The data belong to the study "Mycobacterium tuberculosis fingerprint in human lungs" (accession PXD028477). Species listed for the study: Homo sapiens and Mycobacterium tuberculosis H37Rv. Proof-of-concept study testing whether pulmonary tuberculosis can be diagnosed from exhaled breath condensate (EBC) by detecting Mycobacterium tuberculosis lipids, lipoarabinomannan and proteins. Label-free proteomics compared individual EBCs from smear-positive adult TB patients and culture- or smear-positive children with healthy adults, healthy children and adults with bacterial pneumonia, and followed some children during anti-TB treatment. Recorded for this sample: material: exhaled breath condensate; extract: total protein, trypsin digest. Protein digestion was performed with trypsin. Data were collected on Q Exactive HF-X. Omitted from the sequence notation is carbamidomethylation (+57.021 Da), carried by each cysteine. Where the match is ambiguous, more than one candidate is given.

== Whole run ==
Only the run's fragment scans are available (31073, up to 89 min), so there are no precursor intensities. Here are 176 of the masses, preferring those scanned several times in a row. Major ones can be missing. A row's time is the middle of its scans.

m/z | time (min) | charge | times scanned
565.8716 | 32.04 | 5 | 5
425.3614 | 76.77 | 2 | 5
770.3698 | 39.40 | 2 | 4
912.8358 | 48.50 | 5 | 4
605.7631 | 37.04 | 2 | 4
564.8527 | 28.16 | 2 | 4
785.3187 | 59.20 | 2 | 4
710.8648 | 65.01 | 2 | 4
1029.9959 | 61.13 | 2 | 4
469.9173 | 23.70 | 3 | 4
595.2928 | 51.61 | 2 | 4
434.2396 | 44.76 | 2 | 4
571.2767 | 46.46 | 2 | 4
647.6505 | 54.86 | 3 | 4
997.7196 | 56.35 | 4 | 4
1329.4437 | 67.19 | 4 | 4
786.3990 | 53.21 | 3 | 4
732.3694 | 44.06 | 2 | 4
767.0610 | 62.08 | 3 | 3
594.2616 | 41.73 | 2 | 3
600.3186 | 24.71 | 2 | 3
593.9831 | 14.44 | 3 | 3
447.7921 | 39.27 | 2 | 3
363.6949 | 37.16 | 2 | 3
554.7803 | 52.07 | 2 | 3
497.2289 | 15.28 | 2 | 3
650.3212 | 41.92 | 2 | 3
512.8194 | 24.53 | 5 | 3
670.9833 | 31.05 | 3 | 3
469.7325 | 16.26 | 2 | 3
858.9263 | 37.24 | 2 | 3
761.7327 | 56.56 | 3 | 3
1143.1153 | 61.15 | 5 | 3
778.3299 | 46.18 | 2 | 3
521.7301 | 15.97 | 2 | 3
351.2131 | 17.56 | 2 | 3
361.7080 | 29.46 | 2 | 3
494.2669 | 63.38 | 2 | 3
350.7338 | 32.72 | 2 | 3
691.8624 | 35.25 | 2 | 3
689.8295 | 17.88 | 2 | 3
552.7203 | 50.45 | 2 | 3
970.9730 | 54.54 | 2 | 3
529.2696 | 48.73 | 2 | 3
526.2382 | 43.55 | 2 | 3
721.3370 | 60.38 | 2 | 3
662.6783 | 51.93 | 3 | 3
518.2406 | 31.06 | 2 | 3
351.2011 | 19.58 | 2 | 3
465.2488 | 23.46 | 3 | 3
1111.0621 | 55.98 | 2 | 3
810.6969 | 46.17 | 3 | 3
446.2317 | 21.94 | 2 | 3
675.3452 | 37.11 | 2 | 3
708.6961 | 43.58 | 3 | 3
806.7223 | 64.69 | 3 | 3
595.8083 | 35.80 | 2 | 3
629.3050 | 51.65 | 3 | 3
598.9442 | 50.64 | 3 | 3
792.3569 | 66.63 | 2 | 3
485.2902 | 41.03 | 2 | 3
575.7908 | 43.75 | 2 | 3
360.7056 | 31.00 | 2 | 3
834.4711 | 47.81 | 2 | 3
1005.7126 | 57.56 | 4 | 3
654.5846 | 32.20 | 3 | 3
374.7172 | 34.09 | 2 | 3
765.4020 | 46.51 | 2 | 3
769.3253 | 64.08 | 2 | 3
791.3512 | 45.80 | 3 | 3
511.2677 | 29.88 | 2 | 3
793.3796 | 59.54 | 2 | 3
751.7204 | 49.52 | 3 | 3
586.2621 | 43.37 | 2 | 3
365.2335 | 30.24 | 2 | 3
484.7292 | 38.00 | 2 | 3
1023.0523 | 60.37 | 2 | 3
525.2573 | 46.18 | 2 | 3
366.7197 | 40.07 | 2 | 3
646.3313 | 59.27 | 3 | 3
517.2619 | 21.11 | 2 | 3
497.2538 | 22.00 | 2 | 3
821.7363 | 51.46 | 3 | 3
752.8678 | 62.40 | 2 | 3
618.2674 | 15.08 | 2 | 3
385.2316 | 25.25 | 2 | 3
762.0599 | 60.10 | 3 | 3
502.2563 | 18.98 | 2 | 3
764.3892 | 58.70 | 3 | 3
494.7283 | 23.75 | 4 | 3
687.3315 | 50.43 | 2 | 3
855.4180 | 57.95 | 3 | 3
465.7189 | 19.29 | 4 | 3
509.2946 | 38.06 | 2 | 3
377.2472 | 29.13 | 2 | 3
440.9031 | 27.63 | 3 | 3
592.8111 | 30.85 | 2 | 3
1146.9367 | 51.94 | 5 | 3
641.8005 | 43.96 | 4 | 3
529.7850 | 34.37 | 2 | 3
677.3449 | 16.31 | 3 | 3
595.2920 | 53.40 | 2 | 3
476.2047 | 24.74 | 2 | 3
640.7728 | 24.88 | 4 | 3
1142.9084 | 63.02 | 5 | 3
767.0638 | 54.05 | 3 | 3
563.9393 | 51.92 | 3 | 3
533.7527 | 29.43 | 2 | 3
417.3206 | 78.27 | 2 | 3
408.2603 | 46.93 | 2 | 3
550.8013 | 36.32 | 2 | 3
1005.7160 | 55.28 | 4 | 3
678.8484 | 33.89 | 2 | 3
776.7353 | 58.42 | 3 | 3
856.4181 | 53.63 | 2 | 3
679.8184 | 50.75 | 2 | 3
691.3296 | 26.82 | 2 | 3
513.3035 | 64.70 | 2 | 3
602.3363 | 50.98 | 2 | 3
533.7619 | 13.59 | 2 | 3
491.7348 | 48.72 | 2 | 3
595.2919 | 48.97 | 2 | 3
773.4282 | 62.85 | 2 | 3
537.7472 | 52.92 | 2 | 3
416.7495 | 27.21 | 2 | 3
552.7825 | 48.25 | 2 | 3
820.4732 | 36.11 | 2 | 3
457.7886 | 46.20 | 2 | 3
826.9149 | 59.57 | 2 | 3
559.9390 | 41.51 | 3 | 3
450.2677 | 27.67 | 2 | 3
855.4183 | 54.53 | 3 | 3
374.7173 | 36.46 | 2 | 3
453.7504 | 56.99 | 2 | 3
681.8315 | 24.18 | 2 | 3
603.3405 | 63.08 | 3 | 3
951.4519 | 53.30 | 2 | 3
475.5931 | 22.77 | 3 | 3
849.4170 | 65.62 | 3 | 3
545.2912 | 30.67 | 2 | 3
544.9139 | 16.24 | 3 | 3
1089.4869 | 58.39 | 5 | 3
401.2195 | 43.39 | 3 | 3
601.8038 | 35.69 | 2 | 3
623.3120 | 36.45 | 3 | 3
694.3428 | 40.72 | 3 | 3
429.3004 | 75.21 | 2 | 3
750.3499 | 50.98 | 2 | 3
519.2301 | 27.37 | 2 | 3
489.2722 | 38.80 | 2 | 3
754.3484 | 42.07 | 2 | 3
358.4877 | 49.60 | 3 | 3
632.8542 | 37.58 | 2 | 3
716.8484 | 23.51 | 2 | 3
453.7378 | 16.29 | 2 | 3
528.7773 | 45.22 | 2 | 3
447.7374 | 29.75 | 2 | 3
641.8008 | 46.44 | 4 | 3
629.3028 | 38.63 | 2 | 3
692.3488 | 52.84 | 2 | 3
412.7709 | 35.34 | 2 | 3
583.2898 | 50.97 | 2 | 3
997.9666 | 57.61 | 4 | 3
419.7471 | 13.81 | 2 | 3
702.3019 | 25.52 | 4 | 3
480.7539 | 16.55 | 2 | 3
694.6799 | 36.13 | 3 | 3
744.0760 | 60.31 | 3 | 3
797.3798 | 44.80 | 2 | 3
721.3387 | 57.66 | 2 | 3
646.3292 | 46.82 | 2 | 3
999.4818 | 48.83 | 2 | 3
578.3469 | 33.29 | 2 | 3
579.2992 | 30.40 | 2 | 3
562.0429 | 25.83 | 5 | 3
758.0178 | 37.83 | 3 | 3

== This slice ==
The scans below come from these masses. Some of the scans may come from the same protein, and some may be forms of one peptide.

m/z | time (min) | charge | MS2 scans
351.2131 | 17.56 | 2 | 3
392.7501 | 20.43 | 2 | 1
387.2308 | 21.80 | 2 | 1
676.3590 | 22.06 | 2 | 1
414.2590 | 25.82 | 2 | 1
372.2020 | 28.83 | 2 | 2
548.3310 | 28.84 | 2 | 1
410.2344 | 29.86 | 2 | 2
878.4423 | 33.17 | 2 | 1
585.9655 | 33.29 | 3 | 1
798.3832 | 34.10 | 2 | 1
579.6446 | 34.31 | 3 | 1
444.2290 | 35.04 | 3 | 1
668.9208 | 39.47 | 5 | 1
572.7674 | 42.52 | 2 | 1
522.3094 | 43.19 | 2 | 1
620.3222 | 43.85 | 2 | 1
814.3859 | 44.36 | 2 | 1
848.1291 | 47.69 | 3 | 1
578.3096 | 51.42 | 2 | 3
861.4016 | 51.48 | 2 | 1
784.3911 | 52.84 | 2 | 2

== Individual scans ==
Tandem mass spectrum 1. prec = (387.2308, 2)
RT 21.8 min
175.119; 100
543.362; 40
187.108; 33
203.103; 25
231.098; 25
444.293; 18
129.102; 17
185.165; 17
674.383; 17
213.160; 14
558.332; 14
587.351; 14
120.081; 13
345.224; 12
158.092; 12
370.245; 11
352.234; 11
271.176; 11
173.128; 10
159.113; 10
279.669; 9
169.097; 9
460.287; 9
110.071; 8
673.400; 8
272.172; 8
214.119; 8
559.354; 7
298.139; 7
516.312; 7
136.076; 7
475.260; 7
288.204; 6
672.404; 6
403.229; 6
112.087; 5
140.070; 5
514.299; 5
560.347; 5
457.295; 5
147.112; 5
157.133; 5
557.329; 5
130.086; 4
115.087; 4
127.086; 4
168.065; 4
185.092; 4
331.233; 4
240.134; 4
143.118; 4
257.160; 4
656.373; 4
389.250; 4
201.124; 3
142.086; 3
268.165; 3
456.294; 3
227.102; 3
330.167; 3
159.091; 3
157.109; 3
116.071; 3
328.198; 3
Fragment matches: y1 +R at 175.119, y2 +L at 288.204, y3 +G at 345.224, y4 +V at 444.293, y5 +V at 543.362, y6 +E at 672.404, b2 +TE at 231.098, b3 +V at 330.167, y1-H2O at 157.109, y1-NH3 at 158.092, y2-NH3 at 271.176, y3-NH3 at 328.198, a2 at 203.103, imm(R-NH3) at 112.087
Peptide matches:
1. TEVVGLR (almost certain, 99%)

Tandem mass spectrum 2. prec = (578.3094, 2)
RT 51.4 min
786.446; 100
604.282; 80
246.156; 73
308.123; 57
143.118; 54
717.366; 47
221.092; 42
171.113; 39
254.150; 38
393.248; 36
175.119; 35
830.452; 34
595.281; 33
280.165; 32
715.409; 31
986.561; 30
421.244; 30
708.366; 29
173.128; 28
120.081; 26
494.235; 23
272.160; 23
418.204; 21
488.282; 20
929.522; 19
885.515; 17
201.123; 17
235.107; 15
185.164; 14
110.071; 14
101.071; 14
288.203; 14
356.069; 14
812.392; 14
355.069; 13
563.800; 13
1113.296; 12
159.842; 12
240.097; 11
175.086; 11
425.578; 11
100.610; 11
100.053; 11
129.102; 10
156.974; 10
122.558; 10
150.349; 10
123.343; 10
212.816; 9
Fragment matches: y1 +R at 175.119, y2 +A at 246.156, y4 +GD at 418.204, y5 +W at 604.282, y6 +L at 717.366, y7 +L at 830.452, y8 +V at 929.522, b4-H2O at 421.244
Peptide matches:
1. EPVLLWGDAR (almost certain, 99%)

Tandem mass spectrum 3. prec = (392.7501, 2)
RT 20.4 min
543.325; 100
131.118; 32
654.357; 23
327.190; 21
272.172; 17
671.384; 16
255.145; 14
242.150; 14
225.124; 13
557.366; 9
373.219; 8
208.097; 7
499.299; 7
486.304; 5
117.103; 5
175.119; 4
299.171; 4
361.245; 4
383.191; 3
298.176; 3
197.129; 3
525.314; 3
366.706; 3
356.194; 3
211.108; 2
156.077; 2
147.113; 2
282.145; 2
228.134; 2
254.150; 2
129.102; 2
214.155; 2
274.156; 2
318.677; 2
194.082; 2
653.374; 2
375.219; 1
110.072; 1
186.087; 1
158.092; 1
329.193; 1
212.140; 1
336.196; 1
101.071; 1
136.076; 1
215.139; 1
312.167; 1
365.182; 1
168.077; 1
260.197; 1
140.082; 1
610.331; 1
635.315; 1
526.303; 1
Fragment matches: y1 +K at 147.113, y2 +L at 260.197, y3 +T at 361.245, y5 +PV at 557.366, b2 +VQ at 228.134, y1-H2O at 129.102, b2-NH3 at 211.108, imm(Q) at 101.071
Peptide matches:
1. VQPVTLK (highly likely, 90%)

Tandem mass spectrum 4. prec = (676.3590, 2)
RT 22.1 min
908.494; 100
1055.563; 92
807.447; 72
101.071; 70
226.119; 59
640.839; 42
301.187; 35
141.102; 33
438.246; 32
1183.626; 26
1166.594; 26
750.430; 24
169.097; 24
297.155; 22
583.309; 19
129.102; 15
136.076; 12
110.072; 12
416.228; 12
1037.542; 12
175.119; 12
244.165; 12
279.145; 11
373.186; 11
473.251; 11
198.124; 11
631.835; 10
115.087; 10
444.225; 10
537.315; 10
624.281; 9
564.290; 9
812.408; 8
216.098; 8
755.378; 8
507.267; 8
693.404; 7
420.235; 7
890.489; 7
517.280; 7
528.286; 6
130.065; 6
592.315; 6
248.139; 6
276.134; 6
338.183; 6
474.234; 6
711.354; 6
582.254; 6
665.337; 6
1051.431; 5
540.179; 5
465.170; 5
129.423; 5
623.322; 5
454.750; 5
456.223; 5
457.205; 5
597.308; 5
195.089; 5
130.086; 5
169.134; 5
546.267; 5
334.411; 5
Fragment matches: y2 +PK at 244.165, y3 +G at 301.187, y4 +H at 438.246, y5 +V at 537.315, y7 +GV at 693.404, y8 +G at 750.430, y9 +G at 807.447, y10 +T at 908.494, y10²⁺ at 454.750, y11 +F at 1055.563, y11²⁺ at 528.286, y12 +Q at 1183.626, y12²⁺ at 592.315, y13²⁺ +P at 640.839, b2 +AP at 169.097, b3 +Q at 297.155, b4 +F at 444.225, y1-H2O at 129.102, y1-NH3 at 130.086, y4-H2O at 420.235, y10-H2O at 890.489, y12-NH3 at 1166.594, y12-H2O²⁺ at 583.309, y13-H2O²⁺ at 631.835, b3-H2O at 279.145, b12-NH3²⁺ at 546.267, a2 at 141.102, a4 at 416.228, internal HG at 195.089, internal PQ-CO at 198.124, internal TGG at 216.098, internal PQ at 226.119, internal QF-CO at 248.139, internal QF at 276.134, internal PQF at 373.186, internal PQFT at 474.234, imm(Q) at 101.071, imm(H) at 110.072
Peptide matches:
1. APQFTGGGVVHGPK (almost certain, 99%)

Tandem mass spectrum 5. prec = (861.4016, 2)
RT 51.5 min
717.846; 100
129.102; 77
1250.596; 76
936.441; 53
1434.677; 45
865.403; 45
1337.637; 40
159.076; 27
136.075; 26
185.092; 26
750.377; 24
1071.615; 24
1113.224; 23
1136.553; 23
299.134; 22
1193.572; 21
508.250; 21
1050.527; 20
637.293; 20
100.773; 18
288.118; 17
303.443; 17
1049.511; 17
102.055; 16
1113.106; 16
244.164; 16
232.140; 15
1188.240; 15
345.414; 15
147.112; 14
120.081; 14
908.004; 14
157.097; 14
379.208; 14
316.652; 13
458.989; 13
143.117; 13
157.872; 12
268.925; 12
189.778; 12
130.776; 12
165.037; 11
Fragment matches: y2 +GR at 232.140, y3 +F at 379.208, y4 +E at 508.250, y5 +E at 637.293, y6 +L at 750.377, y7 +D at 865.403, y8 +A at 936.441, y10 +SL at 1136.553, y11 +G at 1193.572, y12 +G at 1250.596, y13 +S at 1337.637, y14 +P at 1434.677, y14²⁺ at 717.846, b2 +TG at 159.076, b3 +E at 288.118, internal PS-CO at 157.097, internal PS at 185.092, internal PSGG at 299.134, imm(E) at 102.055, imm(F) at 120.081
Peptide matches:
1. TGEPSGGSLADLEEFGR (almost certain, 99%)

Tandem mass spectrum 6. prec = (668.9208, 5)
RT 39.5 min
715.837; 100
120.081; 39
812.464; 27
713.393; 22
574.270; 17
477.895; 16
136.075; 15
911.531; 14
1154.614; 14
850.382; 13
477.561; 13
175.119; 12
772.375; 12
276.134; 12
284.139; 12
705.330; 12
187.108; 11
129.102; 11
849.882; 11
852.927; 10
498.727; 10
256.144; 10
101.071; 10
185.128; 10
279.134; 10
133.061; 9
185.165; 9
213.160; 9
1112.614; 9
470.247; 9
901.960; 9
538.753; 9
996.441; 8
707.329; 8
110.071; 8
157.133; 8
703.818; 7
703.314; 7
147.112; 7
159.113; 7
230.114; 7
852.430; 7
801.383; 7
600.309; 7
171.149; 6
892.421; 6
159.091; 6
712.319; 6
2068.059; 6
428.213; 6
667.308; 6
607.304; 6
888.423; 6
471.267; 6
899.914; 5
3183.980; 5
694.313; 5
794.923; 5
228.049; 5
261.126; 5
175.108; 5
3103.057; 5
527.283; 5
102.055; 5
Fragment matches: y1 +R at 175.119, y4 +HSA at 470.247, y5 +H at 607.304, y7 +GH at 801.383, y8 +S at 888.423, y10²⁺ +TS at 538.753, y11²⁺ +A at 574.270, y12²⁺ +W at 667.308, y13²⁺ +P at 715.837, y13³⁺ at 477.561, y14²⁺ +L at 772.375, b2 +VS at 187.108, b14²⁺ at 712.319, b16²⁺ +FQ at 849.882, y13-NH3²⁺ at 707.329, b14-H2O²⁺ at 703.314, a2 at 159.113, internal VL-CO at 185.165, internal VL at 213.160, internal PW-CO at 256.144, internal FQ at 276.134, internal PW at 284.139, imm(Q) at 101.071, imm(E) at 102.055, imm(H) at 110.071, imm(F) at 120.081, imm(W) at 159.091, y13³⁺ 13C at 477.895, b14-H2O²⁺ 13C at 703.818, b16²⁺ 13C at 850.382
Peptide matches:
1. VSESDTVAHPDPSTFQVLPWATSSGHHHSAR (highly likely, 90%)

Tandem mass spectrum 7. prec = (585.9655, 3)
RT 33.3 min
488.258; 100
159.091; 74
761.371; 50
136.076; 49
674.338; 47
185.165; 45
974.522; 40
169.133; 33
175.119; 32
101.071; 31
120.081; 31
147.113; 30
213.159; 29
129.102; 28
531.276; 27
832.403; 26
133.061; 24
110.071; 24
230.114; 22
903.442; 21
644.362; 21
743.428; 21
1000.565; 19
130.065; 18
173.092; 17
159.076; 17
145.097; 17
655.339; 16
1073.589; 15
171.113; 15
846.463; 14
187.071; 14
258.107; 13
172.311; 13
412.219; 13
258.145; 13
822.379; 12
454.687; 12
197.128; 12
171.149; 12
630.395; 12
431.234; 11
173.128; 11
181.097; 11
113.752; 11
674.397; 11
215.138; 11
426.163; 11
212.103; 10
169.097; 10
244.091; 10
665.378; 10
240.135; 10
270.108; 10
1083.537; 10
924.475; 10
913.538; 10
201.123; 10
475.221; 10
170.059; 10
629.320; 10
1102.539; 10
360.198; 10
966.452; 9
Fragment matches: y1 +R at 175.119, y3 +AN at 360.198, y4 +A at 431.234, y5 +G at 488.258, y6 +W at 674.338, y7 +S at 761.371, y8 +A at 832.403, y9 +A at 903.442, b2 +LV at 213.159, b7 at 655.339, b10 +PTA at 924.475, y11-H2O at 1083.537, a2 at 185.165, internal AAS-H2O at 212.103, internal AAS at 230.114, internal GGE at 244.091, internal GEA at 258.107, imm(Q) at 101.071, imm(W) at 159.091
Peptide matches:
1. LVQGGEAPTAASWGAANR (almost certain, 99%)

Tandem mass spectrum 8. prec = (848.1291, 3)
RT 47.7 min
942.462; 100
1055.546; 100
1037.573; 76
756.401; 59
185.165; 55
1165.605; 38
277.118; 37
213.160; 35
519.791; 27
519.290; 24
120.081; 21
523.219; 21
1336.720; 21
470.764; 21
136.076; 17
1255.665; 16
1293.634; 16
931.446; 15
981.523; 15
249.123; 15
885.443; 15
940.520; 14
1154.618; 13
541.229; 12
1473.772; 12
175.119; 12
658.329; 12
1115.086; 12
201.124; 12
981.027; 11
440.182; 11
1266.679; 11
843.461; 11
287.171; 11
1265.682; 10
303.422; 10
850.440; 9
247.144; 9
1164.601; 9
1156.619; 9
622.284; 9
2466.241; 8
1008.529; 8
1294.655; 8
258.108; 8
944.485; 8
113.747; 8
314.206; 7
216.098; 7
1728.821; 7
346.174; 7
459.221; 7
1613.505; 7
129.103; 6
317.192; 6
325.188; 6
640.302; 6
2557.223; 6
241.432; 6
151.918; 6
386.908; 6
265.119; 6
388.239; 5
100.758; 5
Fragment matches: y1 +R at 175.119, y8 at 843.461, y9 +P at 940.520, y9²⁺ at 470.764, y10 +P at 1037.573, y10²⁺ at 519.290, y12 +VE at 1265.682, y13 +A at 1336.720, y14 +H at 1473.772, y20²⁺ at 1008.529, y23²⁺ +GGV at 1115.086, y24²⁺ +T at 1165.605, b2 +IV at 213.160, b3 +T at 314.206, a2 at 185.165, internal TGG at 216.098, y10²⁺ 13C at 519.791, y12 13C at 1266.679
Peptide matches:
1. IVTGGVESALAAHAVEPPPSTLAAQR (highly likely, 90%)
Likely co-fragmented peptide: FEYTVIGEPVNEAAR [z=2] - b2 at 277.118, y3 at 317.192, b3 at 440.182, b4 at 541.229, y7 at 756.401, y8 at 885.443, y9 at 942.462, y10 at 1055.546, y11 at 1154.618, y12 at 1255.665

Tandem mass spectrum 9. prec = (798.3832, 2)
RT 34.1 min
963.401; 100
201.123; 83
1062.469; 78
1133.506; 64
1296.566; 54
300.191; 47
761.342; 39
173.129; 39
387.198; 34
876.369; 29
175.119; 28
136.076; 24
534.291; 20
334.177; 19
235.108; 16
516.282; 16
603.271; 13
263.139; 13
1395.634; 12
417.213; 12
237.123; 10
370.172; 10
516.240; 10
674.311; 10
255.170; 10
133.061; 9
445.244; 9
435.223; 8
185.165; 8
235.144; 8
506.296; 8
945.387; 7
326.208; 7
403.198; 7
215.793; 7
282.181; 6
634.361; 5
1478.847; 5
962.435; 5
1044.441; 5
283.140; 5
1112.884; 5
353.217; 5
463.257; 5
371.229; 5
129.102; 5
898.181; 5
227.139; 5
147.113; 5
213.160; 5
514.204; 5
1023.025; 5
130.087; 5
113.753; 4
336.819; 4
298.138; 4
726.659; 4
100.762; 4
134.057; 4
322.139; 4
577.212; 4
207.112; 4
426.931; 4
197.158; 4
Fragment matches: y1 +R at 175.119, y3 +PD at 387.198, y4 +E at 516.240, y5 +S at 603.271, y6 +A at 674.311, y7 +S at 761.342, y8 +D at 876.369, y9 +S at 963.401, y10 +V at 1062.469, y11 +A at 1133.506, y12 +Y at 1296.566, y13 +V at 1395.634, b2 +SL at 201.123, b3 +V at 300.191, b4 +Y at 463.257, b5 +A at 534.291, y3-NH3 at 370.172, y9-H2O at 945.387, b3-H2O at 282.181, b4-H2O at 445.244, b5-H2O at 516.282, a2 at 173.129, a5 at 506.296, internal LV-CO at 185.165, internal YA-CO at 207.112, internal LV at 213.160, internal YA at 235.108, internal VY-CO at 235.144, internal VY at 263.139, internal VYA at 334.177, imm(Y) at 136.076
Peptide matches:
1. SLVYAVSDSASEPDR (almost certain, 99%)

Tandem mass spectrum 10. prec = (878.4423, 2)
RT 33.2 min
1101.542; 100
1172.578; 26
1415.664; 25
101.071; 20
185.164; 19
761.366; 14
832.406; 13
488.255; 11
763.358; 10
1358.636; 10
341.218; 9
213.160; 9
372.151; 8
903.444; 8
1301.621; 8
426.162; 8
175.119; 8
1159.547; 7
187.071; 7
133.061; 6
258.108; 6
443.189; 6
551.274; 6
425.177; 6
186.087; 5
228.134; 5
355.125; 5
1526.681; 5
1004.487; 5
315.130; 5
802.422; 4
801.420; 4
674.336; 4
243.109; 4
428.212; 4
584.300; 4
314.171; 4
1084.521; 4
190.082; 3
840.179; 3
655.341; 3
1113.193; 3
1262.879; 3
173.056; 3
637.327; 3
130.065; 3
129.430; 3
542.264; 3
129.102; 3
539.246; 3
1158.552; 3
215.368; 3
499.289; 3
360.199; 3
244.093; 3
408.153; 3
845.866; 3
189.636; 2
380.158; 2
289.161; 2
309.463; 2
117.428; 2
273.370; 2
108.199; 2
Same neutral mass as scan 7, at another charge and at about the same time. The peaks in common include scan 7's b7, y1, y3, y5, y6, y7, y8 and y9.
Fragment matches: y1 +R at 175.119, y2 +N at 289.161, y3 +A at 360.199, y5 +GA at 488.255, y6 +W at 674.336, y7 +S at 761.366, y8 +A at 832.406, y9 +A at 903.444, y10 +T at 1004.487, y11 +P at 1101.542, y11²⁺ at 551.274, y12 +A at 1172.578, y13 +E at 1301.621, y14 +G at 1358.636, y15 +G at 1415.664, b2 +LV at 213.160, b3 +Q at 341.218, b6 +GGE at 584.300, b7 +A at 655.341, y11-NH3 at 1084.521, y11-H2O²⁺ at 542.264, y16-NH3 at 1526.681, y16-H2O²⁺ at 763.358, b7-H2O at 637.327, a2 at 185.164, internal QG at 186.087, internal GE at 187.071, internal VQ at 228.134, internal QGG at 243.109, internal GGE at 244.093, internal GEA at 258.108, internal GGEA at 315.130, internal QGGE at 372.151, internal PTAAS at 428.212, imm(Q) at 101.071
Peptide matches:
1. LVQGGEAPTAASWGAANR (almost certain, 99%)

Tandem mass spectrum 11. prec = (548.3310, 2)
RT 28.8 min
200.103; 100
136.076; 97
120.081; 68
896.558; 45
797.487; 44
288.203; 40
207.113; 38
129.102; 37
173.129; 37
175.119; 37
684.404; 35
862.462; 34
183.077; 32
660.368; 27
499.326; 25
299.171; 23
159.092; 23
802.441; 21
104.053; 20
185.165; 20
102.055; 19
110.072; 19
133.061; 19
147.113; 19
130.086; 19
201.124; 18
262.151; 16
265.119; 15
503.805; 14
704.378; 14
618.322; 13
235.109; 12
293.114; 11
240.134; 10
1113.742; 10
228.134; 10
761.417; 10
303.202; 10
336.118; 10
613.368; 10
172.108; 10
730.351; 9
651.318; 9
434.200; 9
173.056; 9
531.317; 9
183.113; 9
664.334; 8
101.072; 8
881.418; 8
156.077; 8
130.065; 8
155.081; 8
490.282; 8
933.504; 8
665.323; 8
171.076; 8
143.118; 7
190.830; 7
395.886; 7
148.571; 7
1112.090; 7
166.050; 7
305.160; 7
Fragment matches: y1 +K at 147.113, y3 +GV at 303.202, y5 +PV at 499.326, y6 +N at 613.368, y7 +A at 684.404, y8 +I at 797.487, y9 +V at 896.558, b2 +AQ at 200.103, b3 +V at 299.171, y1-H2O at 129.102, y1-NH3 at 130.086, b2-NH3 at 183.077, a2 at 172.108, imm(Q) at 101.072
Peptide matches:
1. AQVIANPVGVK (almost certain, 99%)

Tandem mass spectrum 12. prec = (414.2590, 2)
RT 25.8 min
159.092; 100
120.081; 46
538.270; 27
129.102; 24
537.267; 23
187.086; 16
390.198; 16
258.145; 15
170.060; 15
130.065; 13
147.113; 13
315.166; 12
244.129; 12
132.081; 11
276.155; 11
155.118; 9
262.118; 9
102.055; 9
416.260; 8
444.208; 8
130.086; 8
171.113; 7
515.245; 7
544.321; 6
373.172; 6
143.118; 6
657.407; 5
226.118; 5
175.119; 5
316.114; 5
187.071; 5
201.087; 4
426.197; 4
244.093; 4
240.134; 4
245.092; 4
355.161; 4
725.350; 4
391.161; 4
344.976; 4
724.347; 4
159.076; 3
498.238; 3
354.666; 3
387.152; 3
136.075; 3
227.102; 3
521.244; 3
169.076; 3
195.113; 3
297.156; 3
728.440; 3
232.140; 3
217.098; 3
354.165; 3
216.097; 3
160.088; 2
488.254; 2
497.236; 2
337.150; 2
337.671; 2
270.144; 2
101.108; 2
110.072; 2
Fragment matches: y1 +R at 175.119, y2 +G at 232.140, y4 +AI at 416.260, y5 +Q at 544.321, y6 +L at 657.407, y7 +A at 728.440, b2 +VA at 171.113, a2 at 143.118
Peptide matches:
1. VALQAIGR (highly likely, 90%)
Likely co-fragmented peptide: KDAEAWFNEK [z=3] - y1 at 147.113, b2 at 244.129, y2 at 276.155, b3 at 315.166, y3 at 390.198, b4 at 444.208, b5 at 515.245, y4 at 537.267

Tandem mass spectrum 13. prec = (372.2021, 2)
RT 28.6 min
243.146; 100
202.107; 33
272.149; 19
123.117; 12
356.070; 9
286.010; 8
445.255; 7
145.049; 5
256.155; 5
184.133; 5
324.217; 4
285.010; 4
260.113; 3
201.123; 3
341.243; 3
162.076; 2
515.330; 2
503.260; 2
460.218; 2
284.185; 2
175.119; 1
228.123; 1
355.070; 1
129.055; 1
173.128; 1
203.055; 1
Fragment matches: nothing assigned
Peptide matches: unidentified

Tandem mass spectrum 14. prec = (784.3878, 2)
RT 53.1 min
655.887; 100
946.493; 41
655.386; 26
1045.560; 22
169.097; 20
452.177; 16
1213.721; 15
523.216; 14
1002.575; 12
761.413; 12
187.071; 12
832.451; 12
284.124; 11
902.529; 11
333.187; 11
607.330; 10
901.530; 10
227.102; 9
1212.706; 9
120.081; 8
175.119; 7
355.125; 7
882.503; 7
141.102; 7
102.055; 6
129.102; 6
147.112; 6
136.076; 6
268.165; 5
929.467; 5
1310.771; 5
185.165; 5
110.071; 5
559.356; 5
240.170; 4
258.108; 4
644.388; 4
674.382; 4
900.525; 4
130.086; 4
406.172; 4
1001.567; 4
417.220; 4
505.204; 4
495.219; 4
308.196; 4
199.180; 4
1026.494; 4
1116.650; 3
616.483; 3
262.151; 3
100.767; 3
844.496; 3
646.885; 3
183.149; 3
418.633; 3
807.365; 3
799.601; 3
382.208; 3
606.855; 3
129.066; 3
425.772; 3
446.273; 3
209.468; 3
Fragment matches: y1 +R at 175.119, y2 +S at 262.151, y3 +A at 333.187, y4 +I at 446.273, y5 +L at 559.356, y6 +D at 674.382, y7 +S at 761.413, y8 +A at 832.451, y9 +N at 946.493, y10 +V at 1045.560, y12²⁺ +PA at 607.330, b4 at 355.125, b5 +P at 452.177, b6 +A at 523.216, b9 +VNA at 807.365, y9-NH3 at 929.467, b6-H2O at 505.204, a6 at 495.219, internal PAV at 268.165, internal GEP at 284.124, internal PAVN at 382.208, imm(E) at 102.055
Peptide matches:
1. [-17.0265]-QGGEPAVNASDLIASR (almost certain, 99%)
Likely co-fragmented peptide: AGEPPLTGSLLIGGAGR [z=2] - b2 at 129.066, b3 at 258.108, y5 at 417.220, y10 at 900.525, y11 at 1001.567

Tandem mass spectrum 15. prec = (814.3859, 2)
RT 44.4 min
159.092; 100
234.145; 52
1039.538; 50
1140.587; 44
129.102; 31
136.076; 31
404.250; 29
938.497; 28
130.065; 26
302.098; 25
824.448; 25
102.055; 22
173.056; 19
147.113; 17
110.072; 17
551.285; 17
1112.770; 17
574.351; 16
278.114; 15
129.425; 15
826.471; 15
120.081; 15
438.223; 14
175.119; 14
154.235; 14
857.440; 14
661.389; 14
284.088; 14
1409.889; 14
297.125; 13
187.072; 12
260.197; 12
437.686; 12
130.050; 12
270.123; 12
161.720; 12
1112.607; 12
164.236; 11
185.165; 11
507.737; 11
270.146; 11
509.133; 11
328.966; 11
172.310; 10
Fragment matches: y1 +K at 147.113, y2 +S at 234.145, y4 +AV at 404.250, y6 +GI at 574.351, y7 +S at 661.389, y8 +Y at 824.448, y9 +N at 938.497, y10 +T at 1039.538, y11 +T at 1140.587, b2 +DG at 173.056, b3 +E at 302.098, y1-H2O at 129.102, b3-H2O at 284.088, internal GE at 187.072, internal NY at 278.114, imm(E) at 102.055, imm(Y) at 136.076, imm(W) at 159.092
Peptide matches:
1. DGEWTTNYSGIAVSK (almost certain, 99%)

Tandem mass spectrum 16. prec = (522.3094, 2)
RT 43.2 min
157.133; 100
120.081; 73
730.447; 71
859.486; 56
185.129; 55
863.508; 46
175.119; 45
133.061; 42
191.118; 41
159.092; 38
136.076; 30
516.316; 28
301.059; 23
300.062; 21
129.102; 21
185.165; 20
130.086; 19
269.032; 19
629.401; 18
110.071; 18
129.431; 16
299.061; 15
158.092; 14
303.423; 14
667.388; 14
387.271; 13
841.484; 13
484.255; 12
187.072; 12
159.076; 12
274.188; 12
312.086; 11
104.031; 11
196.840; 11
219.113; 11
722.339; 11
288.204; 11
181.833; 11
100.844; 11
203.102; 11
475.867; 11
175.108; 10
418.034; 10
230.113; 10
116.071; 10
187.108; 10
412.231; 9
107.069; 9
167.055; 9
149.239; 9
Fragment matches: y1 +R at 175.119, y2 +V at 274.188, y3 +L at 387.271, y4 +E at 516.316, y5 +I at 629.401, y6 +T at 730.447, y7 +E at 859.486, b2 +AL at 185.129, y1-NH3 at 158.092, y7-H2O at 841.484, a2 at 157.133
Peptide matches:
1. ALETIELVR (almost certain, 99%)

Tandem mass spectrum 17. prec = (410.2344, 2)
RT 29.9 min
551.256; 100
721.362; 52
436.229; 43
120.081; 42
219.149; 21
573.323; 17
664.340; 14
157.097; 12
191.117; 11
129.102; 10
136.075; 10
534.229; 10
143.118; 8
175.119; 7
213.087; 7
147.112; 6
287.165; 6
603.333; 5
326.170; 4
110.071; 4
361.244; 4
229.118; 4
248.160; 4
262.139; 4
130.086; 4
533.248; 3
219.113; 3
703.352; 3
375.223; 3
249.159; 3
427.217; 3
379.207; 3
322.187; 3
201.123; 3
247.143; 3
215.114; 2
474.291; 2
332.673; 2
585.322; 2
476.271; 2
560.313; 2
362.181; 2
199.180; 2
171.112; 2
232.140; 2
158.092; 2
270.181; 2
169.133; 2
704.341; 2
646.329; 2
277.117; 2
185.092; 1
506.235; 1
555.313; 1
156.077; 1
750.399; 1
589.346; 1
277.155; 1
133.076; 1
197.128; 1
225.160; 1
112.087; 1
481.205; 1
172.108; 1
Fragment matches: y1 +K at 147.112, y2 +T at 248.160, y3 +L at 361.244, y4 +D at 476.271, y5 +P at 573.323, y5²⁺ at 287.165, b2 +FV at 247.143, y1-H2O at 129.102, y1-NH3 at 130.086, y5-H2O at 555.313, a2 at 219.149, internal PDL at 326.170, internal PDLT at 427.217, imm(F) at 120.081
Peptide matches:
1. FVPDLTK (more likely than not, 80%)
2. something else (less likely, 20%)

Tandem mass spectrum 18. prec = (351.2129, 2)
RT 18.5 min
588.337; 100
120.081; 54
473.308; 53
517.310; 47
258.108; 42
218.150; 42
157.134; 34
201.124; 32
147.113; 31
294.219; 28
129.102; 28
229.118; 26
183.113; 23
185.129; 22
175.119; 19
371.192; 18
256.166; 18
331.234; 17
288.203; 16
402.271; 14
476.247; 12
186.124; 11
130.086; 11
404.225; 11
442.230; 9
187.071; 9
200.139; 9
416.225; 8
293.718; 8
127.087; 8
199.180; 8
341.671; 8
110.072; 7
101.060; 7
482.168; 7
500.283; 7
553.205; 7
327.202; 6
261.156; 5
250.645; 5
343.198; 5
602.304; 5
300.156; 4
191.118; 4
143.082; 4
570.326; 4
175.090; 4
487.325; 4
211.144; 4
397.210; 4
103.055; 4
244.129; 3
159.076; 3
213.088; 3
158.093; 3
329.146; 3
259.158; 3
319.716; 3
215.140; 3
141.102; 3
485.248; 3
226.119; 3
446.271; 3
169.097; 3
Fragment matches: y1 +K at 147.113, y2 +A at 218.150, y3 +L at 331.234, y4 +A at 402.271, y5 +A at 473.308, y6 +D at 588.337, b2 +LD at 229.118, b3 +A at 300.156, b4 +A at 371.192, y1-H2O at 129.102, y1-NH3 at 130.086, y2-H2O at 200.139, y6-H2O at 570.326, a2 at 201.124, a4 at 343.198, internal AAL at 256.166, internal DAA at 258.108, internal AALA at 327.202
Peptide matches:
1. LDAALAK (almost certain, 99%)

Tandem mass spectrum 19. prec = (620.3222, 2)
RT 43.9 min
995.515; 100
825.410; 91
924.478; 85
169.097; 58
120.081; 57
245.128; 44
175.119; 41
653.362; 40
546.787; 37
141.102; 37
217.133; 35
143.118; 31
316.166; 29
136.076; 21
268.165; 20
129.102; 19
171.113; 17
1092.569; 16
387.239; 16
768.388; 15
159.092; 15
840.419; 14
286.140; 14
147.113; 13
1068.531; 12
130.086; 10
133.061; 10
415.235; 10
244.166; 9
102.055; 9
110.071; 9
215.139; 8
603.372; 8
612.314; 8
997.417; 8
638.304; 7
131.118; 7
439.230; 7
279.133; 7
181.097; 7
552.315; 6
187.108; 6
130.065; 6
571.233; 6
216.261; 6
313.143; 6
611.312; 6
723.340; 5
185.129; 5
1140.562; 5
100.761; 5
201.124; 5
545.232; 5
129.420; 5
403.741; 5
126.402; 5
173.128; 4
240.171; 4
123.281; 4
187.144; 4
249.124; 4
Fragment matches: y1 +R at 175.119, y3 +YT at 439.230, y4 +L at 552.315, y5 +T at 653.362, y6 +D at 768.388, y7 +G at 825.410, y8 +V at 924.478, y9 +A at 995.515, y10 +P at 1092.569, y10²⁺ at 546.787, b2 +FP at 245.128, b3 +A at 316.166, b4 +V at 415.235, a2 at 217.133, a4 at 387.239, prec-H2O²⁺ at 611.312, internal PA-CO at 141.102, internal AV-CO at 143.118, internal PA at 169.097, internal AV at 171.113, internal TL-CO at 187.144, internal TL at 215.139, internal PAV at 268.165, imm(F) at 120.081, imm(Y) at 136.076
Peptide matches:
1. FPAVGDTLYTR (almost certain, 99%)

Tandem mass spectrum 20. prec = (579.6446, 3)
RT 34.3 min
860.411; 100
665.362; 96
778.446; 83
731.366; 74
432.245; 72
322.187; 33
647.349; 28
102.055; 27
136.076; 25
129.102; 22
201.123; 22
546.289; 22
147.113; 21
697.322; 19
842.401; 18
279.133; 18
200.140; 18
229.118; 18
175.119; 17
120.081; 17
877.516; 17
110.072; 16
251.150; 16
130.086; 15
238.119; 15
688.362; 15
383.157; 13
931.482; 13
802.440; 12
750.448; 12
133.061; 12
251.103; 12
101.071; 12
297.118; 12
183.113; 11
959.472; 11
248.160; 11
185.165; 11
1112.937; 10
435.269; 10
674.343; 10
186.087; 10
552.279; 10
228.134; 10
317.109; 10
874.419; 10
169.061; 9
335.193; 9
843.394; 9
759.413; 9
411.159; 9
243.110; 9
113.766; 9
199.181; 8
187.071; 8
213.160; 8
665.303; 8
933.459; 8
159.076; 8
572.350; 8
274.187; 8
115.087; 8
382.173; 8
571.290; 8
Fragment matches: y1 +K at 147.113, y2 +T at 248.160, y3 +S at 335.193, y4 +P at 432.245, y5 +N at 546.289, y6 +Q at 674.343, y7 +G at 731.366, y8 +E at 860.411, y9 +V at 959.472, b2 +IH at 251.150, b3 +A at 322.187, b4 +I at 435.269, b6 +TE at 665.362, b7 +L at 778.446, b8 +V at 877.516, y1-H2O at 129.102, y1-NH3 at 130.086, y8-H2O at 842.401, y8-NH3 at 843.394, b6-H2O at 647.349, a7 at 750.448, internal EG-CO at 159.076, internal EG-H2O at 169.061, internal LV-CO at 185.165, internal GQ at 186.087, internal EG at 187.071, internal VE-CO at 201.123, internal LV at 213.160, internal VE at 229.118, internal QN at 243.110, imm(Q) at 101.071, imm(E) at 102.055, imm(H) at 110.072
Peptide matches:
1. IHAITELVEGQNPSTK (almost certain, 99%)

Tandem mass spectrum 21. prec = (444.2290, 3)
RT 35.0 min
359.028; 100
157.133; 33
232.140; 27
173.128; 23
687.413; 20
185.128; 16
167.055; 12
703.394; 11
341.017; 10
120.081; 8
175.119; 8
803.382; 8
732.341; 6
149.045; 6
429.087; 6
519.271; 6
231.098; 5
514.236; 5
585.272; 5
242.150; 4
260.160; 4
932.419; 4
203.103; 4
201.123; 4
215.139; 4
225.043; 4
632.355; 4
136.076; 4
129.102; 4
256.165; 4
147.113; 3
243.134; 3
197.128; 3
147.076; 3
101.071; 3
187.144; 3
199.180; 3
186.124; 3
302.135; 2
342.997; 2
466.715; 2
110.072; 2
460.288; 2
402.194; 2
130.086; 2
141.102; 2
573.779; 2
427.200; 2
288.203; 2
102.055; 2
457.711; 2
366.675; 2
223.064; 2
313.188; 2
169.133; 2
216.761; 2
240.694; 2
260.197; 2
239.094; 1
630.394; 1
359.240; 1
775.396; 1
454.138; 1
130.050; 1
Fragment matches: y1 +R at 175.119, y3 +HD at 427.200, y4 +S at 514.236, y5 +A at 585.272, y6 +F at 732.341, y6²⁺ at 366.675, y7 +A at 803.382, y7²⁺ at 402.194, y8 +E at 932.419, y8²⁺ at 466.715, y10²⁺ +LT at 573.779, b2 +AL at 185.128, y8-H2O²⁺ at 457.711, a2 at 157.133, internal TEA at 302.135, imm(E) at 102.055, imm(H) at 110.072, imm(F) at 120.081
Peptide matches:
1. ALLTEAFASHDR (almost certain, 99%)

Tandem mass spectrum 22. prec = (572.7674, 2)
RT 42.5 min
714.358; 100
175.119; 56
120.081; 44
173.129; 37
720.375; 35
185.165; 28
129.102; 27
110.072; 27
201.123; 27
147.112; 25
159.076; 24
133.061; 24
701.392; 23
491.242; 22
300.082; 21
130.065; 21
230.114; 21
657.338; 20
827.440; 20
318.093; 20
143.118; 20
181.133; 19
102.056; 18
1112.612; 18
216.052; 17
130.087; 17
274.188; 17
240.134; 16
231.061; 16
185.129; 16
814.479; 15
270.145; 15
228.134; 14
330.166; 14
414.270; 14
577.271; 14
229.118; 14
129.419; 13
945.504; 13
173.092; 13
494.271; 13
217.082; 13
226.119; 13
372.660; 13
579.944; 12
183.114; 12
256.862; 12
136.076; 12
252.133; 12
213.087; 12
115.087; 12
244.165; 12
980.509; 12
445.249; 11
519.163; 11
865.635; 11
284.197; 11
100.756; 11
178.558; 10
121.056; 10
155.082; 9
Fragment matches: y1 +R at 175.119, y4 +FAT at 494.271, y5 +Y at 657.338, y6 +G at 714.358, y7 +L at 827.440, b2 +DD at 231.061, b3 +S at 318.093, b3-H2O at 300.082, imm(F) at 120.081, imm(Y) at 136.076
Peptide matches:
1. DDSLGYFATR (almost certain, 99%)

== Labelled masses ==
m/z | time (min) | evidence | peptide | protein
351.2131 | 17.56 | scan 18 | LDAALAK | aroG (or a close relative)
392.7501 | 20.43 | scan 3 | VQPVTLK | fadD25
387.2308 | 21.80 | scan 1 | TEVVGLR | Double hotdog hydratase (I6Y340)
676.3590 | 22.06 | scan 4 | APQFTGGGVVHGPK | rplD
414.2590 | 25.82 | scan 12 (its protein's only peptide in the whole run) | VALQAIGR | Rv0492c (rests on one peptide)
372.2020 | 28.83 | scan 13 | unknown | -
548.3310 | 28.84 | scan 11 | AQVIANPVGVK | aroG
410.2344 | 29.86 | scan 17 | FVPDLTK (uncertain) | Conserved protein (O06790), if the peptide is right
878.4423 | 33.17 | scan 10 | LVQGGEAPTAASWGAANR | glnA2
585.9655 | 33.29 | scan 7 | LVQGGEAPTAASWGAANR | glnA2
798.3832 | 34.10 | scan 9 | SLVYAVSDSASEPDR | Double hotdog hydratase (I6Y340)
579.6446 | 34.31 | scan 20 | IHAITELVEGQNPSTK | rplD
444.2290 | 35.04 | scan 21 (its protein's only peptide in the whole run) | ALLTEAFASHDR | mcr (rests on one peptide)
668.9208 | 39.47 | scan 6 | VSESDTVAHPDPSTFQVLPWATSSGHHHSAR | glnA2
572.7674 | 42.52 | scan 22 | DDSLGYFATR | lysX
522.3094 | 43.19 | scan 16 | ALETIELVR | pks5
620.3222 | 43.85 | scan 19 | FPAVGDTLYTR | Double hotdog hydratase (I6Y340)
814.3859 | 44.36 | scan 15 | DGEWTTNYSGIAVSK | Conserved protein (O06790)
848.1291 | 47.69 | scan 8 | IVTGGVESALAAHAVEPPPSTLAAQR | echA9
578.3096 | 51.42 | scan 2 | EPVLLWGDAR | Rv3168
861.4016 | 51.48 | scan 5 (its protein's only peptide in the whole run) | TGEPSGGSLADLEEFGR | Rv2067c (or a close relative) (rests on one peptide)
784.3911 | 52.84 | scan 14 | [-17.0265]-QGGEPAVNASDLIASR | echA9

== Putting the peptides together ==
- Scans 1, 9 and 19: 3 peptides of Double hotdog hydratase (Rv0216, I6Y340, Mycobacterium tuberculosis). These scans cover residues 102-119 and 311-325 of its 337 residues.
- Scans 4 and 20: 2 peptides of Large ribosomal subunit protein uL4 (rplD, P9WH85, Mycobacterium tuberculosis). These scans cover residues 87-100 and 130-145 of its 223 residues.
- Scans 6, 7 and 10: 2 peptides of Glutamine synthetase (glnA2, P9WN37, Mycobacterium tuberculosis). These scans cover residues 62-92 and 299-316 of its 446 residues.
- Scans 8 and 14: 2 peptides of 3-hydroxyisobutyryl-CoA hydrolase (echA9, O53419, Mycobacterium tuberculosis). These scans cover residues 199-224 and 246-261 of its 345 residues.
- Scans 11 and 18: 2 peptides of Phospho-2-dehydro-3-deoxyheptonate aldolase AroG (aroG, O53512, Mycobacterium tuberculosis). These scans cover residues 26-32 and 296-306 of its 462 residues. 1 of the peptides could also come from a close relative.